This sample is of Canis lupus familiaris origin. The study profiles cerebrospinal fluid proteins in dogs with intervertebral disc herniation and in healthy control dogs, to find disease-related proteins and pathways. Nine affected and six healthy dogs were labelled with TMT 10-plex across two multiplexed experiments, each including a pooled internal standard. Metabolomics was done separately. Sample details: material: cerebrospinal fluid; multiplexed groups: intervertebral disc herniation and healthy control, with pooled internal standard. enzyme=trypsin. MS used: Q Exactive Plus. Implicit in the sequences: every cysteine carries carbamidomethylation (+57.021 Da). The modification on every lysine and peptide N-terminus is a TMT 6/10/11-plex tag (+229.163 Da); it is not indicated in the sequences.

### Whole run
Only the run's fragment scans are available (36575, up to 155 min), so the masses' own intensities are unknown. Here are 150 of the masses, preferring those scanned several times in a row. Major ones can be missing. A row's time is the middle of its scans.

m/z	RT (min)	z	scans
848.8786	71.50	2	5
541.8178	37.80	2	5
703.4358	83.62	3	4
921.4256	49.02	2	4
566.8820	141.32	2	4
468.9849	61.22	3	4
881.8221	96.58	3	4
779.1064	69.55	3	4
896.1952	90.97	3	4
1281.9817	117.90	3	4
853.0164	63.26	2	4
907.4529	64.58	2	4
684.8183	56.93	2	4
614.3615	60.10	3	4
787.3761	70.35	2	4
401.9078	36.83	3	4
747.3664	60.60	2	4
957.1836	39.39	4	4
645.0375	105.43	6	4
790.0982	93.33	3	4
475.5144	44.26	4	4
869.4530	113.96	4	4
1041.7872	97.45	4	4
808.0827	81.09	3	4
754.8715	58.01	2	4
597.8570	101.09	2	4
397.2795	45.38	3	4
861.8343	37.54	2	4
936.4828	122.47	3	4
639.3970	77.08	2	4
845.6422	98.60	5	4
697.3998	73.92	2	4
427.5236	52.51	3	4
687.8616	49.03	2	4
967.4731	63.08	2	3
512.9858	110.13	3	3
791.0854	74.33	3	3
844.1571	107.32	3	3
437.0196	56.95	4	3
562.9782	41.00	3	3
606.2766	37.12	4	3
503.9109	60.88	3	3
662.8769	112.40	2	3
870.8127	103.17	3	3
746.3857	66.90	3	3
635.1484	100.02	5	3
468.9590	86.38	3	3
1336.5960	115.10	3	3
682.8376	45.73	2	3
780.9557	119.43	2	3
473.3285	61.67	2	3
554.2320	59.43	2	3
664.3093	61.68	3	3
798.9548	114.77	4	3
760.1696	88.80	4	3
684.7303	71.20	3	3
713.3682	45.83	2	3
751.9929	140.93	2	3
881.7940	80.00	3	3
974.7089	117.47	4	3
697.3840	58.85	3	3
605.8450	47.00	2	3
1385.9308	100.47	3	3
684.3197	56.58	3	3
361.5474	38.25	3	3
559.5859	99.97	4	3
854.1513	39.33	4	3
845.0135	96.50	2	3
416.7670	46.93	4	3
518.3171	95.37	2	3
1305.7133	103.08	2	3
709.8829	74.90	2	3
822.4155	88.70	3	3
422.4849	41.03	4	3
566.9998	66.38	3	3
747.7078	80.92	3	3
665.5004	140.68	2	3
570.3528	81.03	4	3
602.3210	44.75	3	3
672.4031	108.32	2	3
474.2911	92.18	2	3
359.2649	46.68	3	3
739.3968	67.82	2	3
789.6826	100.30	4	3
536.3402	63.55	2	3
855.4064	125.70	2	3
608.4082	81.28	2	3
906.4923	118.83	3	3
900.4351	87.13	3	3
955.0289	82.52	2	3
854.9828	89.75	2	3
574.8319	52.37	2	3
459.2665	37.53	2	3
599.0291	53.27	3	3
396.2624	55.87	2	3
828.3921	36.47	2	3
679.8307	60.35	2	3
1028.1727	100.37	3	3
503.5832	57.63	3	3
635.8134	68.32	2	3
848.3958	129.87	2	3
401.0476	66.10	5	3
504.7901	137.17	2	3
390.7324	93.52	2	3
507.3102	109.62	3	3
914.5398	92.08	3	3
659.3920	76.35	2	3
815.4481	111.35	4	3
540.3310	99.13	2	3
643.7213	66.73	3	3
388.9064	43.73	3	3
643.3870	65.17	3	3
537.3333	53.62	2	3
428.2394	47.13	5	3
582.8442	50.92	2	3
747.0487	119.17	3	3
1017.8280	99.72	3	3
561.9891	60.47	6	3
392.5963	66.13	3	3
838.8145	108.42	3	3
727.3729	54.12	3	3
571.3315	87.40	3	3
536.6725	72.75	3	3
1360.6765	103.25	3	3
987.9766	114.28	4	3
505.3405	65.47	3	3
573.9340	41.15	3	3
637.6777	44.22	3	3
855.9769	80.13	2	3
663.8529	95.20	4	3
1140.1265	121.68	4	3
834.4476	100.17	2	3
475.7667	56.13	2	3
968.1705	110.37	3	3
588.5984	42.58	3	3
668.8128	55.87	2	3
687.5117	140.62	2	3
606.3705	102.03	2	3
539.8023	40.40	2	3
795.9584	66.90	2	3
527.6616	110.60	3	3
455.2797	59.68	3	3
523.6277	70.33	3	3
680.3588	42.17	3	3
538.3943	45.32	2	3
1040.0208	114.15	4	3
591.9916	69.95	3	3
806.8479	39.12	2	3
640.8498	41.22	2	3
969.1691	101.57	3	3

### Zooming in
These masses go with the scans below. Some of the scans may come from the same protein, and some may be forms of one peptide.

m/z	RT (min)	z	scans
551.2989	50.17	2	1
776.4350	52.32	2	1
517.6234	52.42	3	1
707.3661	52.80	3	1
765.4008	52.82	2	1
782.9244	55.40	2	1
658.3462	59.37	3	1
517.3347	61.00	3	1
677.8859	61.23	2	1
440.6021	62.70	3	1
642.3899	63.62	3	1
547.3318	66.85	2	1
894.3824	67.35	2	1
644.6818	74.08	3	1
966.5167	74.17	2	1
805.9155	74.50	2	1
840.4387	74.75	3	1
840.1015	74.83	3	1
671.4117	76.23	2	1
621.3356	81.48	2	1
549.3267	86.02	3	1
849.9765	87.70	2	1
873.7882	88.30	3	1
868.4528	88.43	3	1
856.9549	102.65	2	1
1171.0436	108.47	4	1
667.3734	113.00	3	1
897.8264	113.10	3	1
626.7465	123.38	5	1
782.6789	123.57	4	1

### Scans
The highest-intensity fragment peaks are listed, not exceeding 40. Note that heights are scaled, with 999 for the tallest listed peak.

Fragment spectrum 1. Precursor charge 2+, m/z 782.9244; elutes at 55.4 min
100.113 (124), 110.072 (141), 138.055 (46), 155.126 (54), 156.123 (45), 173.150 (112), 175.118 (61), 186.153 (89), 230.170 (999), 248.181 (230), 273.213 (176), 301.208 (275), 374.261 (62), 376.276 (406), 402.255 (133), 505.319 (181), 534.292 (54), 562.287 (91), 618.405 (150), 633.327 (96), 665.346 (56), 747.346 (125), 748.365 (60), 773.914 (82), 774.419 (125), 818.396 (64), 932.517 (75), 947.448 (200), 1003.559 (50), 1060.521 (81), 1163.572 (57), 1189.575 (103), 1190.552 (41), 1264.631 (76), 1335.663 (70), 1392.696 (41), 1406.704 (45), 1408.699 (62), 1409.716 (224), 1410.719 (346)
What each peak is: y1 +K 376.276, y2 +E 505.319, y3 +L 618.405, y6 +NAE 932.517, y7 +A 1003.559, y8 +C 1163.572, y9 +T 1264.631, b1 +A 301.208, b2 +T 402.255, b3 +C 562.287, b4 +A 633.327, b6 +NA 818.396, b7 +E 947.448, b8 +L 1060.521, b9 +E 1189.575, a1 273.213, a2 374.261, a3 534.292, prec-H2O++ 773.914, prec-NH3++ 774.419, tag ion 230.170
ID: ATCANAELEK
Chance of being right: 99%
Source protein: Complement C5 (C5, A0A8I3NVC1)

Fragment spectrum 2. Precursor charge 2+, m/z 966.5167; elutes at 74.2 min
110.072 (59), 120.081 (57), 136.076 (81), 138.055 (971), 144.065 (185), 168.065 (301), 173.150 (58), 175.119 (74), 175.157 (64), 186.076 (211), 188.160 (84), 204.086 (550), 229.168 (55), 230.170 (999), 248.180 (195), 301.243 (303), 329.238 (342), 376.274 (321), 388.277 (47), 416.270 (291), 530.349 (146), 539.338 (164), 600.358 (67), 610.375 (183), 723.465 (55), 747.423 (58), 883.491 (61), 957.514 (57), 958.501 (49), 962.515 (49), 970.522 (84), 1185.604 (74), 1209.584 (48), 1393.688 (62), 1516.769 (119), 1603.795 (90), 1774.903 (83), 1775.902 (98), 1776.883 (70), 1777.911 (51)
What each peak is: y1 +K 376.274, y2 +Y 539.338, y3 +A 610.375, y4 +L 723.465, y5 +C 883.491, y6 +S 970.522, y8 +SQ 1185.604, y11 +PSF 1516.769, y12 +S 1603.795, b1 +V 329.238, b2 +S 416.270, b4 +PS 600.358, b5 +F 747.423, b7 +SQ 962.515, b9 +SC 1209.584, b11 +LA 1393.688, a1 301.243, a2 388.277, prec-H2O++ 957.514, Imm-F 120.081, Imm-Y 136.076, tag ion 230.170
ID: VSPSFSQSCLAYK
Chance of being right: 99%
Source protein: Autotaxin (ENPP2, A0A8C0MLE8)

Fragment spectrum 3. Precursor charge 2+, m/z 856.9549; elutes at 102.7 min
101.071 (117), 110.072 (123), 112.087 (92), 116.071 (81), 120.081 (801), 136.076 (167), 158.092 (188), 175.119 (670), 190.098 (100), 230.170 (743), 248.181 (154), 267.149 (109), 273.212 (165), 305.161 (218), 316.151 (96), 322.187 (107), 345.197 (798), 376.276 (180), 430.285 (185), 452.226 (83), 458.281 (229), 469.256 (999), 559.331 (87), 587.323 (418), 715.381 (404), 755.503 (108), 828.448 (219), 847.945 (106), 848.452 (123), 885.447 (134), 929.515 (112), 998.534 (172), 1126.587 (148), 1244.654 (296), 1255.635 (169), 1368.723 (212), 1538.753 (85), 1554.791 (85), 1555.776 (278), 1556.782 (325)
What each peak is: y1 +R 175.119, y2 +F 322.187, y3 +F 469.256, y7 885.447, y8 +L 998.534, y9 +Q 1126.587, y10 +E 1255.635, y11 +I 1368.723, b1 +D 345.197, b2 +I 458.281, b3 +E 587.323, b4 +Q 715.381, b6 +LT 929.515, b9 +SLD 1244.654, y1-NH3 158.092, y2-NH3 305.161, y3-NH3 452.226, a2 430.285, a3 559.331, prec-H2O++ 847.945, SLD internal 316.151, Imm-Q 101.071, Imm-R-NH3 112.087, Imm-F 120.081, tag ion 230.170, prec-H2O++ isotope 848.452
ID: DIEQLTSLDFFR
Chance of being right: 99%
Source protein: Autotaxin (ENPP2, A0A8C0MLE8)

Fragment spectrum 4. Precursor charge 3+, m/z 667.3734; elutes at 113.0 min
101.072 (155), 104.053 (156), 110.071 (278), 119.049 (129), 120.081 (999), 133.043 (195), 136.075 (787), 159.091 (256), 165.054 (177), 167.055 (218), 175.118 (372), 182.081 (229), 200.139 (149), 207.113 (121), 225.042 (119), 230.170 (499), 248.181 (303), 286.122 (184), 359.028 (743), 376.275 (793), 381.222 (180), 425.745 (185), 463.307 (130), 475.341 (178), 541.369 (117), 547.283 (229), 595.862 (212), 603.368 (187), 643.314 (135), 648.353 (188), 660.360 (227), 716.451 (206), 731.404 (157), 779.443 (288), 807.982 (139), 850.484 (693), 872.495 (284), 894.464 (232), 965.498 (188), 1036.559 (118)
What each peak is: y1 +R 175.118, y5 547.283, y6 +L 660.360, y7 +A 731.404, y8 +Y 894.464, y9 +A 965.498, y10 +A 1036.559, b5 779.443, b6 +A 850.484, b4-H2O 648.353, Imm-F 120.081, Imm-Y 136.075, tag ion 230.170
ID: STFTLAIAAYALSLGDR selected as M+1
Chance of being right: 99%
Source protein: Complement C5 (C5, A0A8I3NVC1)

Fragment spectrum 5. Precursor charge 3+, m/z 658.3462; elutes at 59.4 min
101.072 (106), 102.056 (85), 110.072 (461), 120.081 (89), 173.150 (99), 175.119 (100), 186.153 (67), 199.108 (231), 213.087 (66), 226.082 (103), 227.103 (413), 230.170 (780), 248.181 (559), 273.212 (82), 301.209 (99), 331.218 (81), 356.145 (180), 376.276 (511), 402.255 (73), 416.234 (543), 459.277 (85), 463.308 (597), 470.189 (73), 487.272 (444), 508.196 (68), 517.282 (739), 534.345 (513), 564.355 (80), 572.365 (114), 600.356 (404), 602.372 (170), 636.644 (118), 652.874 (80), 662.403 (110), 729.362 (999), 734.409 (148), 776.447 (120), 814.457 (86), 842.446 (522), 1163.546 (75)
What each peak is: y1 +K 376.276, y2 +S 463.308, y3 +A 534.345, y4 +Q 662.403, y5 +N 776.447, b1 +T 331.218, b2 +A 402.255, b3 +D 517.282, b5 +PD 729.362, b6 +L 842.446, a6 814.457, PE-CO internal 199.108, DP internal 213.087, PE internal 227.103, PEE internal 356.145, PEEN internal 470.189, Imm-Q 101.072, Imm-E 102.056, tag ion 230.170
ID: TADPDLPEENQASK
Chance of being right: 99%
Source protein: Complement C5 (C5, A0A8I3NVC1)

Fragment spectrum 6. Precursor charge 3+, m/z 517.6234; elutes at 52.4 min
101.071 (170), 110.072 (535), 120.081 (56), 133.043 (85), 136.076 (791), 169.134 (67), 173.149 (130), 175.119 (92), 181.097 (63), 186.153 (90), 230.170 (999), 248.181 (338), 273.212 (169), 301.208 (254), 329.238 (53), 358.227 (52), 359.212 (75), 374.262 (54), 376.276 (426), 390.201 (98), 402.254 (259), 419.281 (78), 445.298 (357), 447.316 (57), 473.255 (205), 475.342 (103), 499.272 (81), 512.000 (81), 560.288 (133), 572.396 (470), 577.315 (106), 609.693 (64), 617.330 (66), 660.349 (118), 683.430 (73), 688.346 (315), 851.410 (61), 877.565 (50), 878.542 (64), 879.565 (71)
What each peak is: y1 +K 376.276, y2 +V 475.342, y3 +P 572.396, b1 +E 359.212, b2 +N 473.255, b3 +S 560.288, b4 +Q 688.346, b5 +Y 851.410, y4-NH3 683.430, a4 660.349, Imm-Q 101.071, Imm-Y 136.076, tag ion 230.170
ID: ENSQYQPVK
Chance of being right: 99%
Source protein: Complement C5 (C5, A0A8I3NVC1)

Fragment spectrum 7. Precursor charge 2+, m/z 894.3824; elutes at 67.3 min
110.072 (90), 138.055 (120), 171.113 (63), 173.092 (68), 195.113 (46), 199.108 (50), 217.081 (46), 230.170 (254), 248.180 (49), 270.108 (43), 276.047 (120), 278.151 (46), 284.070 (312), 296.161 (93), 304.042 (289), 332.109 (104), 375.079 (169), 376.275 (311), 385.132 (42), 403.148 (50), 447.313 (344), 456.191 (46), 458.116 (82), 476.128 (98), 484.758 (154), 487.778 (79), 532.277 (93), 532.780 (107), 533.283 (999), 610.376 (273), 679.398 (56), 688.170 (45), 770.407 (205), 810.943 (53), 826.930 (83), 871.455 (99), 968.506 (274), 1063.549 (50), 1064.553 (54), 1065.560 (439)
What each peak is: no assignments
ID: not identified

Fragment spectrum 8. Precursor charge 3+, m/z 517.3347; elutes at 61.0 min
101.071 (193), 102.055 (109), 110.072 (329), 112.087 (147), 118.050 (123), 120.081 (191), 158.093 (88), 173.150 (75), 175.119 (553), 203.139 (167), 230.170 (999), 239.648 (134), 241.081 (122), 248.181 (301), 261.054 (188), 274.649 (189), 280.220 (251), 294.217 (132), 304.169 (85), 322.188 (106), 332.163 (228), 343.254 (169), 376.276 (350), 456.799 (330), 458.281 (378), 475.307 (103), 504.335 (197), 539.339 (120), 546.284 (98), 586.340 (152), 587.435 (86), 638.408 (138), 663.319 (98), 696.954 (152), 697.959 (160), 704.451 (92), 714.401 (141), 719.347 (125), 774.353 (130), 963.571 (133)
What each peak is: y1 +K 376.276, y2 +Y 539.339, y3 +V 638.408, y6 +PLD 963.571, b1++ +K 294.217, b4++ +PLD 456.799, tag ion 230.170
ID: KPLDVYK
Chance of being right: 99%
Source protein: Autotaxin (ENPP2, A0A8C0MLE8)

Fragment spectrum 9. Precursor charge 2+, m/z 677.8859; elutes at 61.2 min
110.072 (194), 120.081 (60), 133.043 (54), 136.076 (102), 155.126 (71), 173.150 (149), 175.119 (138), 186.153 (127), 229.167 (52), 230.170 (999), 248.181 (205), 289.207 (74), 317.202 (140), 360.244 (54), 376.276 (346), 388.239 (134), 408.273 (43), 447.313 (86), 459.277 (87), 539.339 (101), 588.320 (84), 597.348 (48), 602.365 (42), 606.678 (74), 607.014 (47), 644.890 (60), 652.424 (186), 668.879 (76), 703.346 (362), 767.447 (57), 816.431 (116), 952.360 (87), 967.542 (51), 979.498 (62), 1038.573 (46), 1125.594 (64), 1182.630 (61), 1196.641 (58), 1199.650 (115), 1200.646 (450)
What each peak is: y1 +K 376.276, y2 +Y 539.339, y3 +L 652.424, y4 +D 767.447, y7 +AAE 1038.573, b1 +S 317.202, b2 +A 388.239, b3 +A 459.277, b4 +E 588.320, b5 +D 703.346, b6 +L 816.431, b7 +Y 979.498, a1 289.207, a2 360.244, prec-H2O++ 668.879, Imm-Y 136.076, tag ion 230.170
ID: SAAEDLYK
Chance of being right: 99%
Source protein: Apolipoprotein C-II (APOC2, P12278)

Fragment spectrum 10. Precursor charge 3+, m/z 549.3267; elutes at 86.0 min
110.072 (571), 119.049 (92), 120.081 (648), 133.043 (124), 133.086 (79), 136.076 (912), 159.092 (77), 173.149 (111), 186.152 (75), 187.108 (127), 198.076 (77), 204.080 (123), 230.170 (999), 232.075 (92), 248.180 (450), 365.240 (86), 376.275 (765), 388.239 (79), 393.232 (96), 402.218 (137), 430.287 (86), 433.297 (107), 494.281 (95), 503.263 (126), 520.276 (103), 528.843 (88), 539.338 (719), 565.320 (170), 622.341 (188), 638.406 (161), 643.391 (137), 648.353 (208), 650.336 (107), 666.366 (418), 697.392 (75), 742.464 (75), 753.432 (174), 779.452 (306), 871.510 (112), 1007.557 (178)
What each peak is: y1 +K 376.275, y2 +Y 539.338, y3 +V 638.406, y4 +D 753.432, b1 +Y 393.232, b2 +T 494.281, b3 +A 565.320, b4 +T 666.366, b5 +L 779.452, b7 +LD 1007.557, b4-H2O 648.353, a1 365.240, Imm-Y 136.076, tag ion 230.170
ID: YTATLLDVYK selected as M+1
Chance of being right: 99%
Source protein: Complement C5 (C5, A0A8I3NVC1)

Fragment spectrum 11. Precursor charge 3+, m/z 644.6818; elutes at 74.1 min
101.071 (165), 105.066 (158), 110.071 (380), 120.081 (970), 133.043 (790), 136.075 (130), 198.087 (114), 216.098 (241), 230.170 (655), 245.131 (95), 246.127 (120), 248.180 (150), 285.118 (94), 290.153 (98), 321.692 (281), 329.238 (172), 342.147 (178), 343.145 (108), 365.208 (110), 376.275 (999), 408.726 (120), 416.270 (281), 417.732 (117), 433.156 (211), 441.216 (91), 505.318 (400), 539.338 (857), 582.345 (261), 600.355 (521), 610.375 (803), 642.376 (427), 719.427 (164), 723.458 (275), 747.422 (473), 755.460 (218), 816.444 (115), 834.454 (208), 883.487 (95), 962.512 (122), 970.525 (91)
Same neutral mass as scan 2, in a different charge state and at about the same time. The peaks in common include scan 2's b5, b7, y1, y2, y3, y4, y5 and y6.
What each peak is: y1 +K 376.275, y2 +Y 539.338, y3 +A 610.375, y4 +L 723.458, y5 +C 883.487, y6 +S 970.525, b1 +V 329.238, b2 +S 416.270, b4 +PS 600.355, b5 +F 747.422, b6 +S 834.454, b7 +Q 962.512, b4-H2O 582.345, b6-H2O 816.444, a5 719.427, SQ-H2O internal 198.087, SQ internal 216.098, Imm-Q 101.071, Imm-F 120.081, Imm-C(cam) 133.043, Imm-Y 136.075, tag ion 230.170
ID: VSPSFSQSCLAYK
Chance of being right: 99%
Source protein: Autotaxin (ENPP2, A0A8C0MLE8)

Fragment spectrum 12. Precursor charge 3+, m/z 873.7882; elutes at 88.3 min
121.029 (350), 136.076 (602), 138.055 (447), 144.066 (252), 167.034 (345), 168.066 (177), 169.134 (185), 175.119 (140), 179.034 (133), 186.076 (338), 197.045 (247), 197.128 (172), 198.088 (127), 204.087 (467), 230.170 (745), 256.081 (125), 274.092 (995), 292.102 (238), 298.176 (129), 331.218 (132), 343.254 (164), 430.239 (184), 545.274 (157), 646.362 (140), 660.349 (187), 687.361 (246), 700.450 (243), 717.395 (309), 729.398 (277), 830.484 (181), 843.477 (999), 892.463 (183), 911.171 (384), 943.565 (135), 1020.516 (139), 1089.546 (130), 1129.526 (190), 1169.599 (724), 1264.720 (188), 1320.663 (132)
What each peak is: y1 +R 175.119, y4 +PSA 430.239, y6 +MV 660.349, b1 +L 343.254, b5 729.398, b6 +Y 892.463, b7 +Q 1020.516, b10 +SVN 1320.663, b8-H2O 1089.546, VTP internal 298.176, Imm-Y 136.076, tag ion 230.170
ID: LPDSSYQSVNIP[Oxidation]VTPDMVPSAR selected as M+1
Chance of being right: 35%
Other candidates: LPDSSYQSVNIPVTP[Oxidation]DMVPSAR selected as M+1, probability 35%; LPDSSYQSVNIPVTPDM[Oxidation]VPSAR selected as M+1, probability 10%
These differ only in where the modification sits.
Source protein: Complement C5 (C5, A0A8I3NVC1), if the peptide is right

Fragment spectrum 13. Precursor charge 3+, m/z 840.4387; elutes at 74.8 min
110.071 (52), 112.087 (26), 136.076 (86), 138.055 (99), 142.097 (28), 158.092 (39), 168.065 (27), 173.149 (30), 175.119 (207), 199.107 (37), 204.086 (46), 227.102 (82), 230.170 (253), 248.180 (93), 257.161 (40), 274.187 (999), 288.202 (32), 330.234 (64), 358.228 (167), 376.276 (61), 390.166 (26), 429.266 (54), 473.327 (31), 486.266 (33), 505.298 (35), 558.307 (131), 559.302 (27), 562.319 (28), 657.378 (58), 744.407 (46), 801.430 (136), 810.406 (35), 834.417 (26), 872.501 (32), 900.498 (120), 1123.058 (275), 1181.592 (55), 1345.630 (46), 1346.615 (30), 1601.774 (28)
What each peak is: y1 +R 175.119, y2 +V 274.187, y4 +PD 486.266, b1 +Q 358.228, b2 +A 429.266, b3 +E 558.307, b4 +V 657.378, b5 +S 744.407, b6 +G 801.430, b7 +V 900.498, b18++ 1123.058, y1-NH3 158.092, y2-NH3 257.161, y13-NH3 1601.774, a1 330.234, a7 872.501, PE-CO internal 199.107, PE internal 227.102, PEY internal 390.166, Imm-R-NH3 112.087, Imm-Y 136.076, tag ion 230.170
ID: QAEVSGVPEYLTNCVRPDVR selected as M+1
Chance of being right: 99%
Source protein: Autotaxin (ENPP2, A0A8C0MLE8)

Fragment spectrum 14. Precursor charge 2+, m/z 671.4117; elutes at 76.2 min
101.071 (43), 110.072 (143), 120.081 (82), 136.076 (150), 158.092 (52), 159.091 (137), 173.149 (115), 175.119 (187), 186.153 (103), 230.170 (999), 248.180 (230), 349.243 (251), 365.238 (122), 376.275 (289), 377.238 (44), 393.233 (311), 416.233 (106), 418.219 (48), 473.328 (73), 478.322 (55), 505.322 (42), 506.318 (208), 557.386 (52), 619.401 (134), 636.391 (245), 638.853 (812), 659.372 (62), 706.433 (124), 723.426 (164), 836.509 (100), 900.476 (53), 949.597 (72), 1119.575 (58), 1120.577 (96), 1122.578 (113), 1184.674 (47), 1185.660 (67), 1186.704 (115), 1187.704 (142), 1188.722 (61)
What each peak is: y1 +K 376.275, y3 +PY 636.391, y4 +S 723.426, y5 +L 836.509, y6 +I 949.597, b1 +Y 393.233, b2 +I 506.318, b3 +L 619.401, b4 +S 706.433, a1 365.238, a2 478.322, Imm-Y 136.076, tag ion 230.170
ID: YILSPYK
Chance of being right: 99%
Source protein: Complement C5 (C5, A0A8I3NVC1)

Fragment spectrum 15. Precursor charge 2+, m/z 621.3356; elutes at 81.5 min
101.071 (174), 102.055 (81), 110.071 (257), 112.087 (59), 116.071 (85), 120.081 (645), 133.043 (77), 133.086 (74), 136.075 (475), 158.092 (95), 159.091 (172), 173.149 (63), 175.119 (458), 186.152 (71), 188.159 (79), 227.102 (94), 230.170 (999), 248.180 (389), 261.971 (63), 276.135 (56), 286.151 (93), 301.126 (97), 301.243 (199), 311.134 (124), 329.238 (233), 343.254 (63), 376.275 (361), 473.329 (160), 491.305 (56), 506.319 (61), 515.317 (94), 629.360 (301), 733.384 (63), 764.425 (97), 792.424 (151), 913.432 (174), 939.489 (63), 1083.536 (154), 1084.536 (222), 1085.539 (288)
What each peak is: y1 +R 175.119, y6 913.432, b1 +V 329.238, b2 +W 515.317, b3 +N 629.360, b4 +Y 792.424, b5 +F 939.489, y1-NH3 158.092, y2-NH3 286.151, a1 301.243, a4 764.425, FQ internal 276.135, Imm-Q 101.071, Imm-R-NH3 112.087, Imm-F 120.081, Imm-Y 136.075, Imm-W 159.091, tag ion 230.170
ID: VWNYFQR
Chance of being right: 99%
Source protein: Autotaxin (ENPP2, A0A8C0MLE8)

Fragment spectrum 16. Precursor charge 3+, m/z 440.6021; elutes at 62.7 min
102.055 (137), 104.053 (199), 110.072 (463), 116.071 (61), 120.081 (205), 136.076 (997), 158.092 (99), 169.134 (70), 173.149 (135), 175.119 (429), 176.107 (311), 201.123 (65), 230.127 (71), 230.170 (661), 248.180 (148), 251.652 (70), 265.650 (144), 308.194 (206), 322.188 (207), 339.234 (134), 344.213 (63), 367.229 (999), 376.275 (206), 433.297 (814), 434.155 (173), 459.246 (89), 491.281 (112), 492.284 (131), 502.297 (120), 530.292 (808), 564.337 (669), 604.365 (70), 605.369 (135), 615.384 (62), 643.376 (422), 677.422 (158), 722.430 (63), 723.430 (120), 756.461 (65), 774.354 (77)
What each peak is: y1 +K 376.275, y2 +G 433.297, y3 +M 564.337, y4 +I 677.422, b1 +H 367.229, b2 +Y 530.292, b2++ 265.650, b3 +L 643.376, b3++ 322.188, b4 +I 756.461, a1 339.234, a2 502.297, a3 615.384, Imm-M 104.053, Imm-H 110.072, Imm-Y 136.076, tag ion 230.170
ID: HYLIMGK
Chance of being right: 99%
Source protein: Complement C5 (C5, A0A8I3NVC1)

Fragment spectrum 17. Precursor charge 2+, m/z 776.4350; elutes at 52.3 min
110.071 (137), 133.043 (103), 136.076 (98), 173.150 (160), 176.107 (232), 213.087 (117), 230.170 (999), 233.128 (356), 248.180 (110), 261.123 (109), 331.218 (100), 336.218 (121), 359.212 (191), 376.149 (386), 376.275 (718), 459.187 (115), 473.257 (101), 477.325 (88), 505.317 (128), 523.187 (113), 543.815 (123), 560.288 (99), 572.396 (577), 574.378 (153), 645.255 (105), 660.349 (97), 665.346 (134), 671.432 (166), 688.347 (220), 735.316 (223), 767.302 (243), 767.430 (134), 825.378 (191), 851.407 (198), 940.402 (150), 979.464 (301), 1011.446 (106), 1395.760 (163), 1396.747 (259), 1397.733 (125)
What each peak is: y1 +K 376.275, y3 +PV 572.396, b1 +E 359.212, b2 +N 473.257, b3 +S 560.288, b4 +Q 688.347, b5 +Y 851.407, b6 +Q 979.464, a1 331.218, a4 660.349, Imm-Y 136.076, tag ion 230.170
ID: ENSQYQPVK selected as M+1
Chance of being right: 99%
Source protein: Complement C5 (C5, A0A8I3NVC1)

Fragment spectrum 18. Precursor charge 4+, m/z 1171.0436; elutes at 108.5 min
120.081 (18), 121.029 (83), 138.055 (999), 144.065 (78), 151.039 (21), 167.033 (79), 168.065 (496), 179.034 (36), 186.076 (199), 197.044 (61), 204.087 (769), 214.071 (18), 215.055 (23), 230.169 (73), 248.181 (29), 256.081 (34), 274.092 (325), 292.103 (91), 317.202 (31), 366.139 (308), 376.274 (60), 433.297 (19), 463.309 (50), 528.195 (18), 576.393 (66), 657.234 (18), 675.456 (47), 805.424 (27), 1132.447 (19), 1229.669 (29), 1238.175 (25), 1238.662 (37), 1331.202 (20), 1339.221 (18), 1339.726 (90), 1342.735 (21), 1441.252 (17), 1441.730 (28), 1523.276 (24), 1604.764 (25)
What each peak is: y1 +K 376.274, y2 +S 463.309, y3 +L 576.393, y4 +V 675.456, y9 1342.735, b1 +S 317.202, b5 805.424, oxonium HexNAc fragment 138.055, oxonium HexNAc fragment 144.065, oxonium HexNAc-2H2O 168.065, oxonium HexNAc-H2O 186.076, oxonium HexNAc 204.087, oxonium NeuAc-H2O 274.092, oxonium NeuAc 292.103, oxonium HexHexNAc 366.139, oxonium Hex2HexNAc 528.195, oxonium HexHexNAcNeuAc 657.234, Y0++ 1238.175, Y1++ 1339.726, Y2++ 1441.252, tag ion 230.169
ID: SPYIDN[Glycan:HexNAc4Hex5NeuAc2]ITNYNYLVLSK selected as M+1
Chance of being right: 90%
Source protein: Complement C5 (C5, A0A8I3NVC1)

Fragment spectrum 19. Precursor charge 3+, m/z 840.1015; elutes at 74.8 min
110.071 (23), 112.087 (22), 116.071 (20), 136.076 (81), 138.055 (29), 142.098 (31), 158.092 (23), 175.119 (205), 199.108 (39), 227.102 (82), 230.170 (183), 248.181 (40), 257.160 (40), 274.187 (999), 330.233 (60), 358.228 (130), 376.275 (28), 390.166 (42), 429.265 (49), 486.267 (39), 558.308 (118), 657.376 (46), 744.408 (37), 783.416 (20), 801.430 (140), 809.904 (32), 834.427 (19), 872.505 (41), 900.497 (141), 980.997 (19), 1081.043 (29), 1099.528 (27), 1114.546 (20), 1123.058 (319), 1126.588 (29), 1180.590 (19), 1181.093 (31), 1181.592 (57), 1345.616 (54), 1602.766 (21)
What each peak is: y1 +R 175.119, y2 +V 274.187, y4 +PD 486.267, y13++ 809.904, y17++ 980.997, y19++ +AE 1081.043, b1 +Q 358.228, b2 +A 429.265, b3 +E 558.308, b4 +V 657.376, b5 +S 744.408, b6 +G 801.430, b7 +V 900.497, b9 +PE 1126.588, b18++ 1123.058, y1-NH3 158.092, y2-NH3 257.160, y9-NH3 1099.528, b6-H2O 783.416, b18-NH3++ 1114.546, a1 330.233, a7 872.505, prec-NH3+++ 834.427, PE-CO internal 199.108, PE internal 227.102, PEY internal 390.166, Imm-R-NH3 112.087, Imm-Y 136.076, tag ion 230.170
ID: QAEVSGVPEYLTNCVRPDVR
Chance of being right: 99%
Source protein: Autotaxin (ENPP2, A0A8C0MLE8)

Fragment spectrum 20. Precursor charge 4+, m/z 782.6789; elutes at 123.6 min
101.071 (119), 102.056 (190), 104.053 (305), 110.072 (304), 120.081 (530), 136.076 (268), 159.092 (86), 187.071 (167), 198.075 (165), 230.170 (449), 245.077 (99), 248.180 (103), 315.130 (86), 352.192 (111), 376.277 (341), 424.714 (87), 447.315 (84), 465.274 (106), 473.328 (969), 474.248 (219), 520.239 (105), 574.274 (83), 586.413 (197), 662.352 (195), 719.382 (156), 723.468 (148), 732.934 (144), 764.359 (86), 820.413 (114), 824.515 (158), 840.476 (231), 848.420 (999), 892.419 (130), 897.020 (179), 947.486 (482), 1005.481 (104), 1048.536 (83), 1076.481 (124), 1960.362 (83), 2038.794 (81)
What each peak is: y1 +K 376.277, y2 +P 473.328, y3 +L 586.413, y4 +H 723.468, y5 +T 824.515, y11++ 732.934, y13++ +SQ 840.476, y14++ +L 897.020, b4 662.352, b5 +G 719.382, b6 +E 848.420, b7 +V 947.486, GE internal 187.071, QEG internal 315.130, Imm-Q 101.071, Imm-E 102.056, Imm-M 104.053, Imm-H 110.072, tag ion 230.170
ID: GMLMGEVMSAVLSQEGIDILTHLPK
Chance of being right: 99%
Source protein: Complement C5 (C5, A0A8I3NVC1)

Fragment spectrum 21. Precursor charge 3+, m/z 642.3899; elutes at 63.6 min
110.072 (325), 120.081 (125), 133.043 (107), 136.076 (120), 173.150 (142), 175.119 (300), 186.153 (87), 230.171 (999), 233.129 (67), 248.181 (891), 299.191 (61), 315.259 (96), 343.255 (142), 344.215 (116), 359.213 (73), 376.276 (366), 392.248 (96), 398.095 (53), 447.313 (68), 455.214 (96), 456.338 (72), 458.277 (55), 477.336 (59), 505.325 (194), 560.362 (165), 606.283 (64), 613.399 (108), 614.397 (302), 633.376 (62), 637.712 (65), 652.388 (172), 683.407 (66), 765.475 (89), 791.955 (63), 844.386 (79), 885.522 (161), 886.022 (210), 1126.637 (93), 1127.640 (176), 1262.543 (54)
What each peak is: y1 +K 376.276, y3 +PS 560.362, y10++ 791.955, b1 +I 343.255, b2 +I 456.338, b8++ 683.407, a1 315.259, Imm-C(cam) 133.043, Imm-Y 136.076, tag ion 230.171
ID: IIACASYKPSK
Chance of being right: 90%
Source protein: Complement C5 (C5, A0A8I3NVC1)

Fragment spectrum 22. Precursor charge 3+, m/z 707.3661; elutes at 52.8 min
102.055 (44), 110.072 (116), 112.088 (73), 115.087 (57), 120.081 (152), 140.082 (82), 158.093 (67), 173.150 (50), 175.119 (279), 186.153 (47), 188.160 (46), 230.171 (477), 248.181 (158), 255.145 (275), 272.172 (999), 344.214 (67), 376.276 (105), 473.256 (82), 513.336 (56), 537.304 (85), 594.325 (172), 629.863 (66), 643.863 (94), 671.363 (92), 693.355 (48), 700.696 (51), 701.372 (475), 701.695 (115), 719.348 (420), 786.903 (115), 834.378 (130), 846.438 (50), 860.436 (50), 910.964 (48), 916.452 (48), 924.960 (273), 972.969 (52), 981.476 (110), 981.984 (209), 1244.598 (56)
What each peak is: y1 +R 175.119, y2 +P 272.172, y6 719.348, y7 +N[Deamidated] 834.378, b1 +N 344.214, b2 +E 473.256, b5++ +NKE 537.304, b6++ +N 594.325, b7++ +V 643.863, b8++ +N[Deamidated] 701.372, b10++ +GN 786.903, b11++ +F 860.436, b12++ +E 924.960, y1-NH3 158.093, y2-NH3 255.145, b12-NH3++ 916.452, prec-NH3+++ 701.695, Imm-E 102.055, Imm-R-NH3 112.088, Imm-F 120.081, tag ion 230.171
ID: NENKENVN[Deamidated]GNFEPR
Chance of being right: 99%
Source protein: Autotaxin (ENPP2, A0A8C0MLE8)

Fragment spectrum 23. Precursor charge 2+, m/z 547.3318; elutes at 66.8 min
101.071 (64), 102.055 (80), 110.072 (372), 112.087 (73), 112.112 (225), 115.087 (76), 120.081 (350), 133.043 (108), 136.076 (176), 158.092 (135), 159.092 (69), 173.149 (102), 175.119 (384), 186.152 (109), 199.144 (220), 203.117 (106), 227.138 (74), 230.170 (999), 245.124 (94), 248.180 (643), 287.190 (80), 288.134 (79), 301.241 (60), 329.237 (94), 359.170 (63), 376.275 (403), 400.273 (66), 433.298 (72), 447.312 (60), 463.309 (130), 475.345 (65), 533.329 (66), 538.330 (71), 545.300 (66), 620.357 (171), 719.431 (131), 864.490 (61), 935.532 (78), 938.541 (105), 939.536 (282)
What each peak is: y1 +R 175.119, b1 +G 287.190, b2 +I 400.273, b4 +YG 620.357, b5 +V 719.431, y1-NH3 158.092, y2-NH3 245.124, Imm-R-NH3 112.087, Imm-Y 136.076, tag ion 230.170
ID: GIYGVISR
Chance of being right: 99%
Source protein: Complement C5 (C5, A0A8I3NVC1)

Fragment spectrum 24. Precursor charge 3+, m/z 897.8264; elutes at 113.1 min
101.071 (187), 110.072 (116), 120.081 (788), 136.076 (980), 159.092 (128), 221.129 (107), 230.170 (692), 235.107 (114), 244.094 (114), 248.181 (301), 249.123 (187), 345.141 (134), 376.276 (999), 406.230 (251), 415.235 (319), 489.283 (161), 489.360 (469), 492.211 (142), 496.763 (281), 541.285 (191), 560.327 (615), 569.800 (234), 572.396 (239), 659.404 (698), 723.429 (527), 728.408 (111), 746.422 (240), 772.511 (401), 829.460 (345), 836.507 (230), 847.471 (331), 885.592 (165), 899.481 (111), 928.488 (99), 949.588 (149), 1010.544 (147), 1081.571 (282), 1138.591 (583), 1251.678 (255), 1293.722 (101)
What each peak is: y1 +K 376.276, y2 +L 489.360, y4 +SM[Oxidation] 723.429, y5 +L 836.507, y6 +L 949.588, y9 +TDQ 1293.722, b3 +STA 489.283, b4 +A 560.327, b5 +V 659.404, b6 +S 746.422, b7 +T 847.471, b8 +Y 1010.544, b9 +A 1081.571, b10 +G 1138.591, b11 +I 1251.678, y3-CH4SO 572.396, y5-CH4SO 772.511, y6-CH4SO 885.592, b6-H2O 728.408, b7-H2O 829.460, FT-CO internal 221.129, YA internal 235.107, DQ internal 244.094, FT internal 249.123, TDQ internal 345.141, FTDQ internal 492.211, Imm-Q 101.071, Imm-F 120.081, Imm-Y 136.076, tag ion 230.170
ID: STAAVSTYAGIFTDQLLSM[Oxidation]LK
Chance of being right: 99%
Source protein: Apolipoprotein C-II (APOC2, P12278)

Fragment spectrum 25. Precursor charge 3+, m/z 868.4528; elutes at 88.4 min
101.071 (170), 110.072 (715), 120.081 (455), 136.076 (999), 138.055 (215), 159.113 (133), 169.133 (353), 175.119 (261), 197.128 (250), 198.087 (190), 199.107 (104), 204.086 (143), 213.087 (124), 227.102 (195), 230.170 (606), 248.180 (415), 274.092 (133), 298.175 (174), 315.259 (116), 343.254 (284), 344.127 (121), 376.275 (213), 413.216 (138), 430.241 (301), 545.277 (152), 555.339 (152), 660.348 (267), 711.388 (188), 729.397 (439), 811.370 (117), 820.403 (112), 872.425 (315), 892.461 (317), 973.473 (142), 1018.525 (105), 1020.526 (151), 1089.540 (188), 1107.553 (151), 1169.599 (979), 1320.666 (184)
What each peak is: y1 +R 175.119, y4 +PSA 430.241, y6 +MV 660.348, y8 +PD 872.425, y9 +T 973.473, y11 +PV 1169.599, b1 +L 343.254, b3 +PD 555.339, b5 +SS 729.397, b6 +Y 892.461, b7 +Q 1020.526, b8 +S 1107.553, b10 +VN 1320.666, y4-NH3 413.216, b5-H2O 711.388, b8-H2O 1089.540, a1 315.259, PV-CO internal 169.133, PV internal 197.128, TP internal 199.107, PD internal 213.087, PVT internal 298.175, PDM internal 344.127, Imm-Q 101.071, Imm-Y 136.076, tag ion 230.170
ID: LPDSSYQSVNIPVTPDMVPSAR selected as M+1
Chance of being right: 99%
Source protein: Complement C5 (C5, A0A8I3NVC1)

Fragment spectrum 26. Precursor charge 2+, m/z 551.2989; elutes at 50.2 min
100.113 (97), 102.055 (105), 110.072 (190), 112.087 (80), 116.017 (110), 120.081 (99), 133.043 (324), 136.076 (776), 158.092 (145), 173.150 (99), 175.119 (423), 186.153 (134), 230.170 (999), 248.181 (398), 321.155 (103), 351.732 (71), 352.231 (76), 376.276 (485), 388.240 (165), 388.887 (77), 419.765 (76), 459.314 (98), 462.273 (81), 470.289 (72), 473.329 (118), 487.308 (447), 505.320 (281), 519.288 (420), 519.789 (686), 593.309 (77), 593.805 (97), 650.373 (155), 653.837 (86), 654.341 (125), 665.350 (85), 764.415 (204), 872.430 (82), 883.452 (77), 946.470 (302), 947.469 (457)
What each peak is: y1 +R 175.119, b2 +GT 388.240, b3 +V 487.308, b4 +Y 650.373, b5 +N 764.415, y1-NH3 158.092, y2-NH3 321.155, a3 459.314, Imm-R-NH3 112.087, Imm-Y 136.076, tag ion 230.170
ID: GTVYNYR
Chance of being right: 99%
Source protein: Complement C5 (C5, A0A8I3NVC1)

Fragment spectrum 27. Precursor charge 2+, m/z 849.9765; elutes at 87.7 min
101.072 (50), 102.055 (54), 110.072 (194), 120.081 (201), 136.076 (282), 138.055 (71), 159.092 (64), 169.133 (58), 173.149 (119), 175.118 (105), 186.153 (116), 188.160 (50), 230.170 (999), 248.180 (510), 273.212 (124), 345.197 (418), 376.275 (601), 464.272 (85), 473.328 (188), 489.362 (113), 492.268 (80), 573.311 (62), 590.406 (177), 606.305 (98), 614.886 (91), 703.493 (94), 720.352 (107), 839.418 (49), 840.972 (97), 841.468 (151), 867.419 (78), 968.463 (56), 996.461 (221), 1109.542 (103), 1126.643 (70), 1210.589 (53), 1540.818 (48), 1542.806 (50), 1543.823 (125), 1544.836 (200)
What each peak is: y1 +K 376.275, y2 +I 489.362, y3 +T 590.406, y4 +I 703.493, b1 +D 345.197, b2 +F 492.268, b3 +N 606.305, b4 +N 720.352, b5 +F 867.419, b6 +E 996.461, b7 +I 1109.542, b8 +T 1210.589, a2 464.272, a6 968.463, prec-H2O++ 840.972, prec-NH3++ 841.468, Imm-E 102.055, Imm-F 120.081, tag ion 230.170
ID: DFNNFEITIK
Chance of being right: 99%
Source protein: Complement C5 (C5, A0A8I3NVC1)

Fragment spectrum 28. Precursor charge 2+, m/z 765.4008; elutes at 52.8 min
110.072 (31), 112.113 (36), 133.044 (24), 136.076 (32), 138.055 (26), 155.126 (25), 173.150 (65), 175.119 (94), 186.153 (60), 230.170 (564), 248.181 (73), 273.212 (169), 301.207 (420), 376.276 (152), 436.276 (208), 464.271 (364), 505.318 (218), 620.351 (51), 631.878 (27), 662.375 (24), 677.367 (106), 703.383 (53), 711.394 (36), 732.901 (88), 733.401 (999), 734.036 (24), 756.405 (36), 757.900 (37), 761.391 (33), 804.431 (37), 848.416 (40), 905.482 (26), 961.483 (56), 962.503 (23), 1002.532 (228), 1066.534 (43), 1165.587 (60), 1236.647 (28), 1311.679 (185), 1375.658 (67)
What each peak is: y1 +K 376.276, y2 +E 505.318, y3 +D 620.351, y7 1066.534, b1 +A 301.207, b2 +Y 464.271, b4 +PT 662.375, y4-CH4SO 703.383, y5-CH4SO 804.431, y6-CH4SO 905.482, y7-CH4SO 1002.532, y8-CH4SO 1165.587, b7-CH4SO 961.483, a1 273.212, a2 436.276, prec-CH4SO++ 733.401, Imm-Y 136.076, tag ion 230.170
ID: AYPTTM[Oxidation]DEK
Chance of being right: 99%
Source protein: Apolipoprotein C-II (APOC2, P12278)

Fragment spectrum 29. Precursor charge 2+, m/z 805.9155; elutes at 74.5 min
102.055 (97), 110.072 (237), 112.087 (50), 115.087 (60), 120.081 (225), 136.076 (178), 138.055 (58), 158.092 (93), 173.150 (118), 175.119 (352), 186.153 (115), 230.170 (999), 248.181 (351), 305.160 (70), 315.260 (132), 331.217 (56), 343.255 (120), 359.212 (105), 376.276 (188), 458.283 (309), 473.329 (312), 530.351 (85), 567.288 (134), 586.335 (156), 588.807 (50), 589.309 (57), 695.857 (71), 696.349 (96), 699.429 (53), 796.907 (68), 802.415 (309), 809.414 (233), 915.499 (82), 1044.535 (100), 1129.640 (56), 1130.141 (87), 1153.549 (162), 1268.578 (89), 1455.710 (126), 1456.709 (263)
What each peak is: y1 +R 175.119, y5 567.288, y7 +IE 809.414, y10 +TQD 1153.549, y11 +D 1268.578, b1 +I 343.255, b2 +D 458.283, b5 +TQD 802.415, b6 +I 915.499, b7 +E 1044.535, y1-NH3 158.092, y2-NH3 305.160, a1 315.260, prec-H2O++ 796.907, Imm-E 102.055, Imm-R-NH3 112.087, Imm-F 120.081, tag ion 230.170
ID: IDTQDIEASSFR
Chance of being right: 99%
Source protein: Complement C5 (C5, A0A8I3NVC1)

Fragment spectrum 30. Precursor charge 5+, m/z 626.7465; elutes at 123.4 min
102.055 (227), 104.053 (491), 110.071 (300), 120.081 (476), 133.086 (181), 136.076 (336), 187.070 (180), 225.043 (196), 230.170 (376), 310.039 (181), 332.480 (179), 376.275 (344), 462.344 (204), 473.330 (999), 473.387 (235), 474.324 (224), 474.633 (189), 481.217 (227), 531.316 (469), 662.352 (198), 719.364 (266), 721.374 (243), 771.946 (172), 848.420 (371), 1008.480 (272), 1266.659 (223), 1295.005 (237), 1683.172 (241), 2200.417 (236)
What each peak is: y1 +K 376.275, y2 +P 473.330, b3 +GML 531.316, b4 +M 662.352, b6 +GE 848.420, GE internal 187.070, Imm-E 102.055, Imm-M 104.053, Imm-H 110.071, tag ion 230.170
ID: GMLMGEVMSAVLSQEGIDILTHLPK selected as M+2
Chance of being right: 90%
Source protein: Complement C5 (C5, A0A8I3NVC1)

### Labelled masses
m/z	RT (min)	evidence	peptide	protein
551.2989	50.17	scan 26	GTVYNYR	Complement C5 (A0A8I3NVC1)
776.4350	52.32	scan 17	ENSQYQPVK selected as M+1	Complement C5 (A0A8I3NVC1)
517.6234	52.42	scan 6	ENSQYQPVK	Complement C5 (A0A8I3NVC1)
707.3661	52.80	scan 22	NENKENVN[Deamidated]GNFEPR	ENPP2
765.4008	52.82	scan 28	AYPTTM[Oxidation]DEK	APOC2
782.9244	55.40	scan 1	ATCANAELEK	Complement C5 (A0A8I3NVC1)
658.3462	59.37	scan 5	TADPDLPEENQASK	Complement C5 (A0A8I3NVC1)
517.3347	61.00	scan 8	KPLDVYK	ENPP2
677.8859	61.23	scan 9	SAAEDLYK	APOC2
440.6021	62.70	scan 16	HYLIMGK	Complement C5 (A0A8I3NVC1)
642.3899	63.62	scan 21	IIACASYKPSK	Complement C5 (A0A8I3NVC1)
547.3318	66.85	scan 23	GIYGVISR	Complement C5 (A0A8I3NVC1)
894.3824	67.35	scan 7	unlabelled	-
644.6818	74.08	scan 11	VSPSFSQSCLAYK	ENPP2
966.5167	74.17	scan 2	VSPSFSQSCLAYK	ENPP2
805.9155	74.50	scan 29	IDTQDIEASSFR	Complement C5 (A0A8I3NVC1)
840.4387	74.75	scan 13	QAEVSGVPEYLTNCVRPDVR selected as M+1	ENPP2
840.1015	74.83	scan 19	QAEVSGVPEYLTNCVRPDVR	ENPP2
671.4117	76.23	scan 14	YILSPYK	Complement C5 (A0A8I3NVC1)
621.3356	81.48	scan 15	VWNYFQR	ENPP2
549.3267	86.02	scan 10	YTATLLDVYK selected as M+1	Complement C5 (A0A8I3NVC1)
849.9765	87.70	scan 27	DFNNFEITIK	Complement C5 (A0A8I3NVC1)
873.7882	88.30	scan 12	LPDSSYQSVNIP[Oxidation]VTPDMVPSAR selected as M+1 (only a guess)	Complement C5 (A0A8I3NVC1), if the peptide is right
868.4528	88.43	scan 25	LPDSSYQSVNIPVTPDMVPSAR selected as M+1	Complement C5 (A0A8I3NVC1)
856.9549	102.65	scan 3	DIEQLTSLDFFR	ENPP2
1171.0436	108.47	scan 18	SPYIDN[Glycan:HexNAc4Hex5NeuAc2]ITNYNYLVLSK selected as M+1	Complement C5 (A0A8I3NVC1)
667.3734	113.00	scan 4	STFTLAIAAYALSLGDR selected as M+1	Complement C5 (A0A8I3NVC1)
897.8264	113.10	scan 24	STAAVSTYAGIFTDQLLSM[Oxidation]LK	APOC2
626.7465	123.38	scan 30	GMLMGEVMSAVLSQEGIDILTHLPK selected as M+2	Complement C5 (A0A8I3NVC1)
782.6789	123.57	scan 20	GMLMGEVMSAVLSQEGIDILTHLPK	Complement C5 (A0A8I3NVC1)

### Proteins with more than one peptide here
- Scans 1, 4, 5, 6, 10, 14, 16, 17, 18, 20, 21, 23, 25, 26, 27, 29 and 30: 15 peptides of Complement C5 (C5, A0A8I3NVC1). These scans cover residues 242-251, 347-353, 437-450, 490-506, 518-539, 843-849, 948-955, 981-1005, 1120-1128, 1184-1200, 1381-1392, 1402-1412, 1577-1586, 1604-1613 and 1616-1622 of its 1680 residues. Scan 12 may belong here too.
- Scans 2, 3, 8, 11, 13, 15, 19 and 22: 6 peptides of Autotaxin (ENPP2, A0A8C0MLE8). These scans cover residues 552-558, 699-712, 759-791, 832-838 and 949-960 of its 983 residues.
- Scans 9, 24 and 28: 3 peptides of Apolipoprotein C-II (APOC2, P12278). These scans cover residues 53-60, 62-70 and 78-98 of its 101 residues.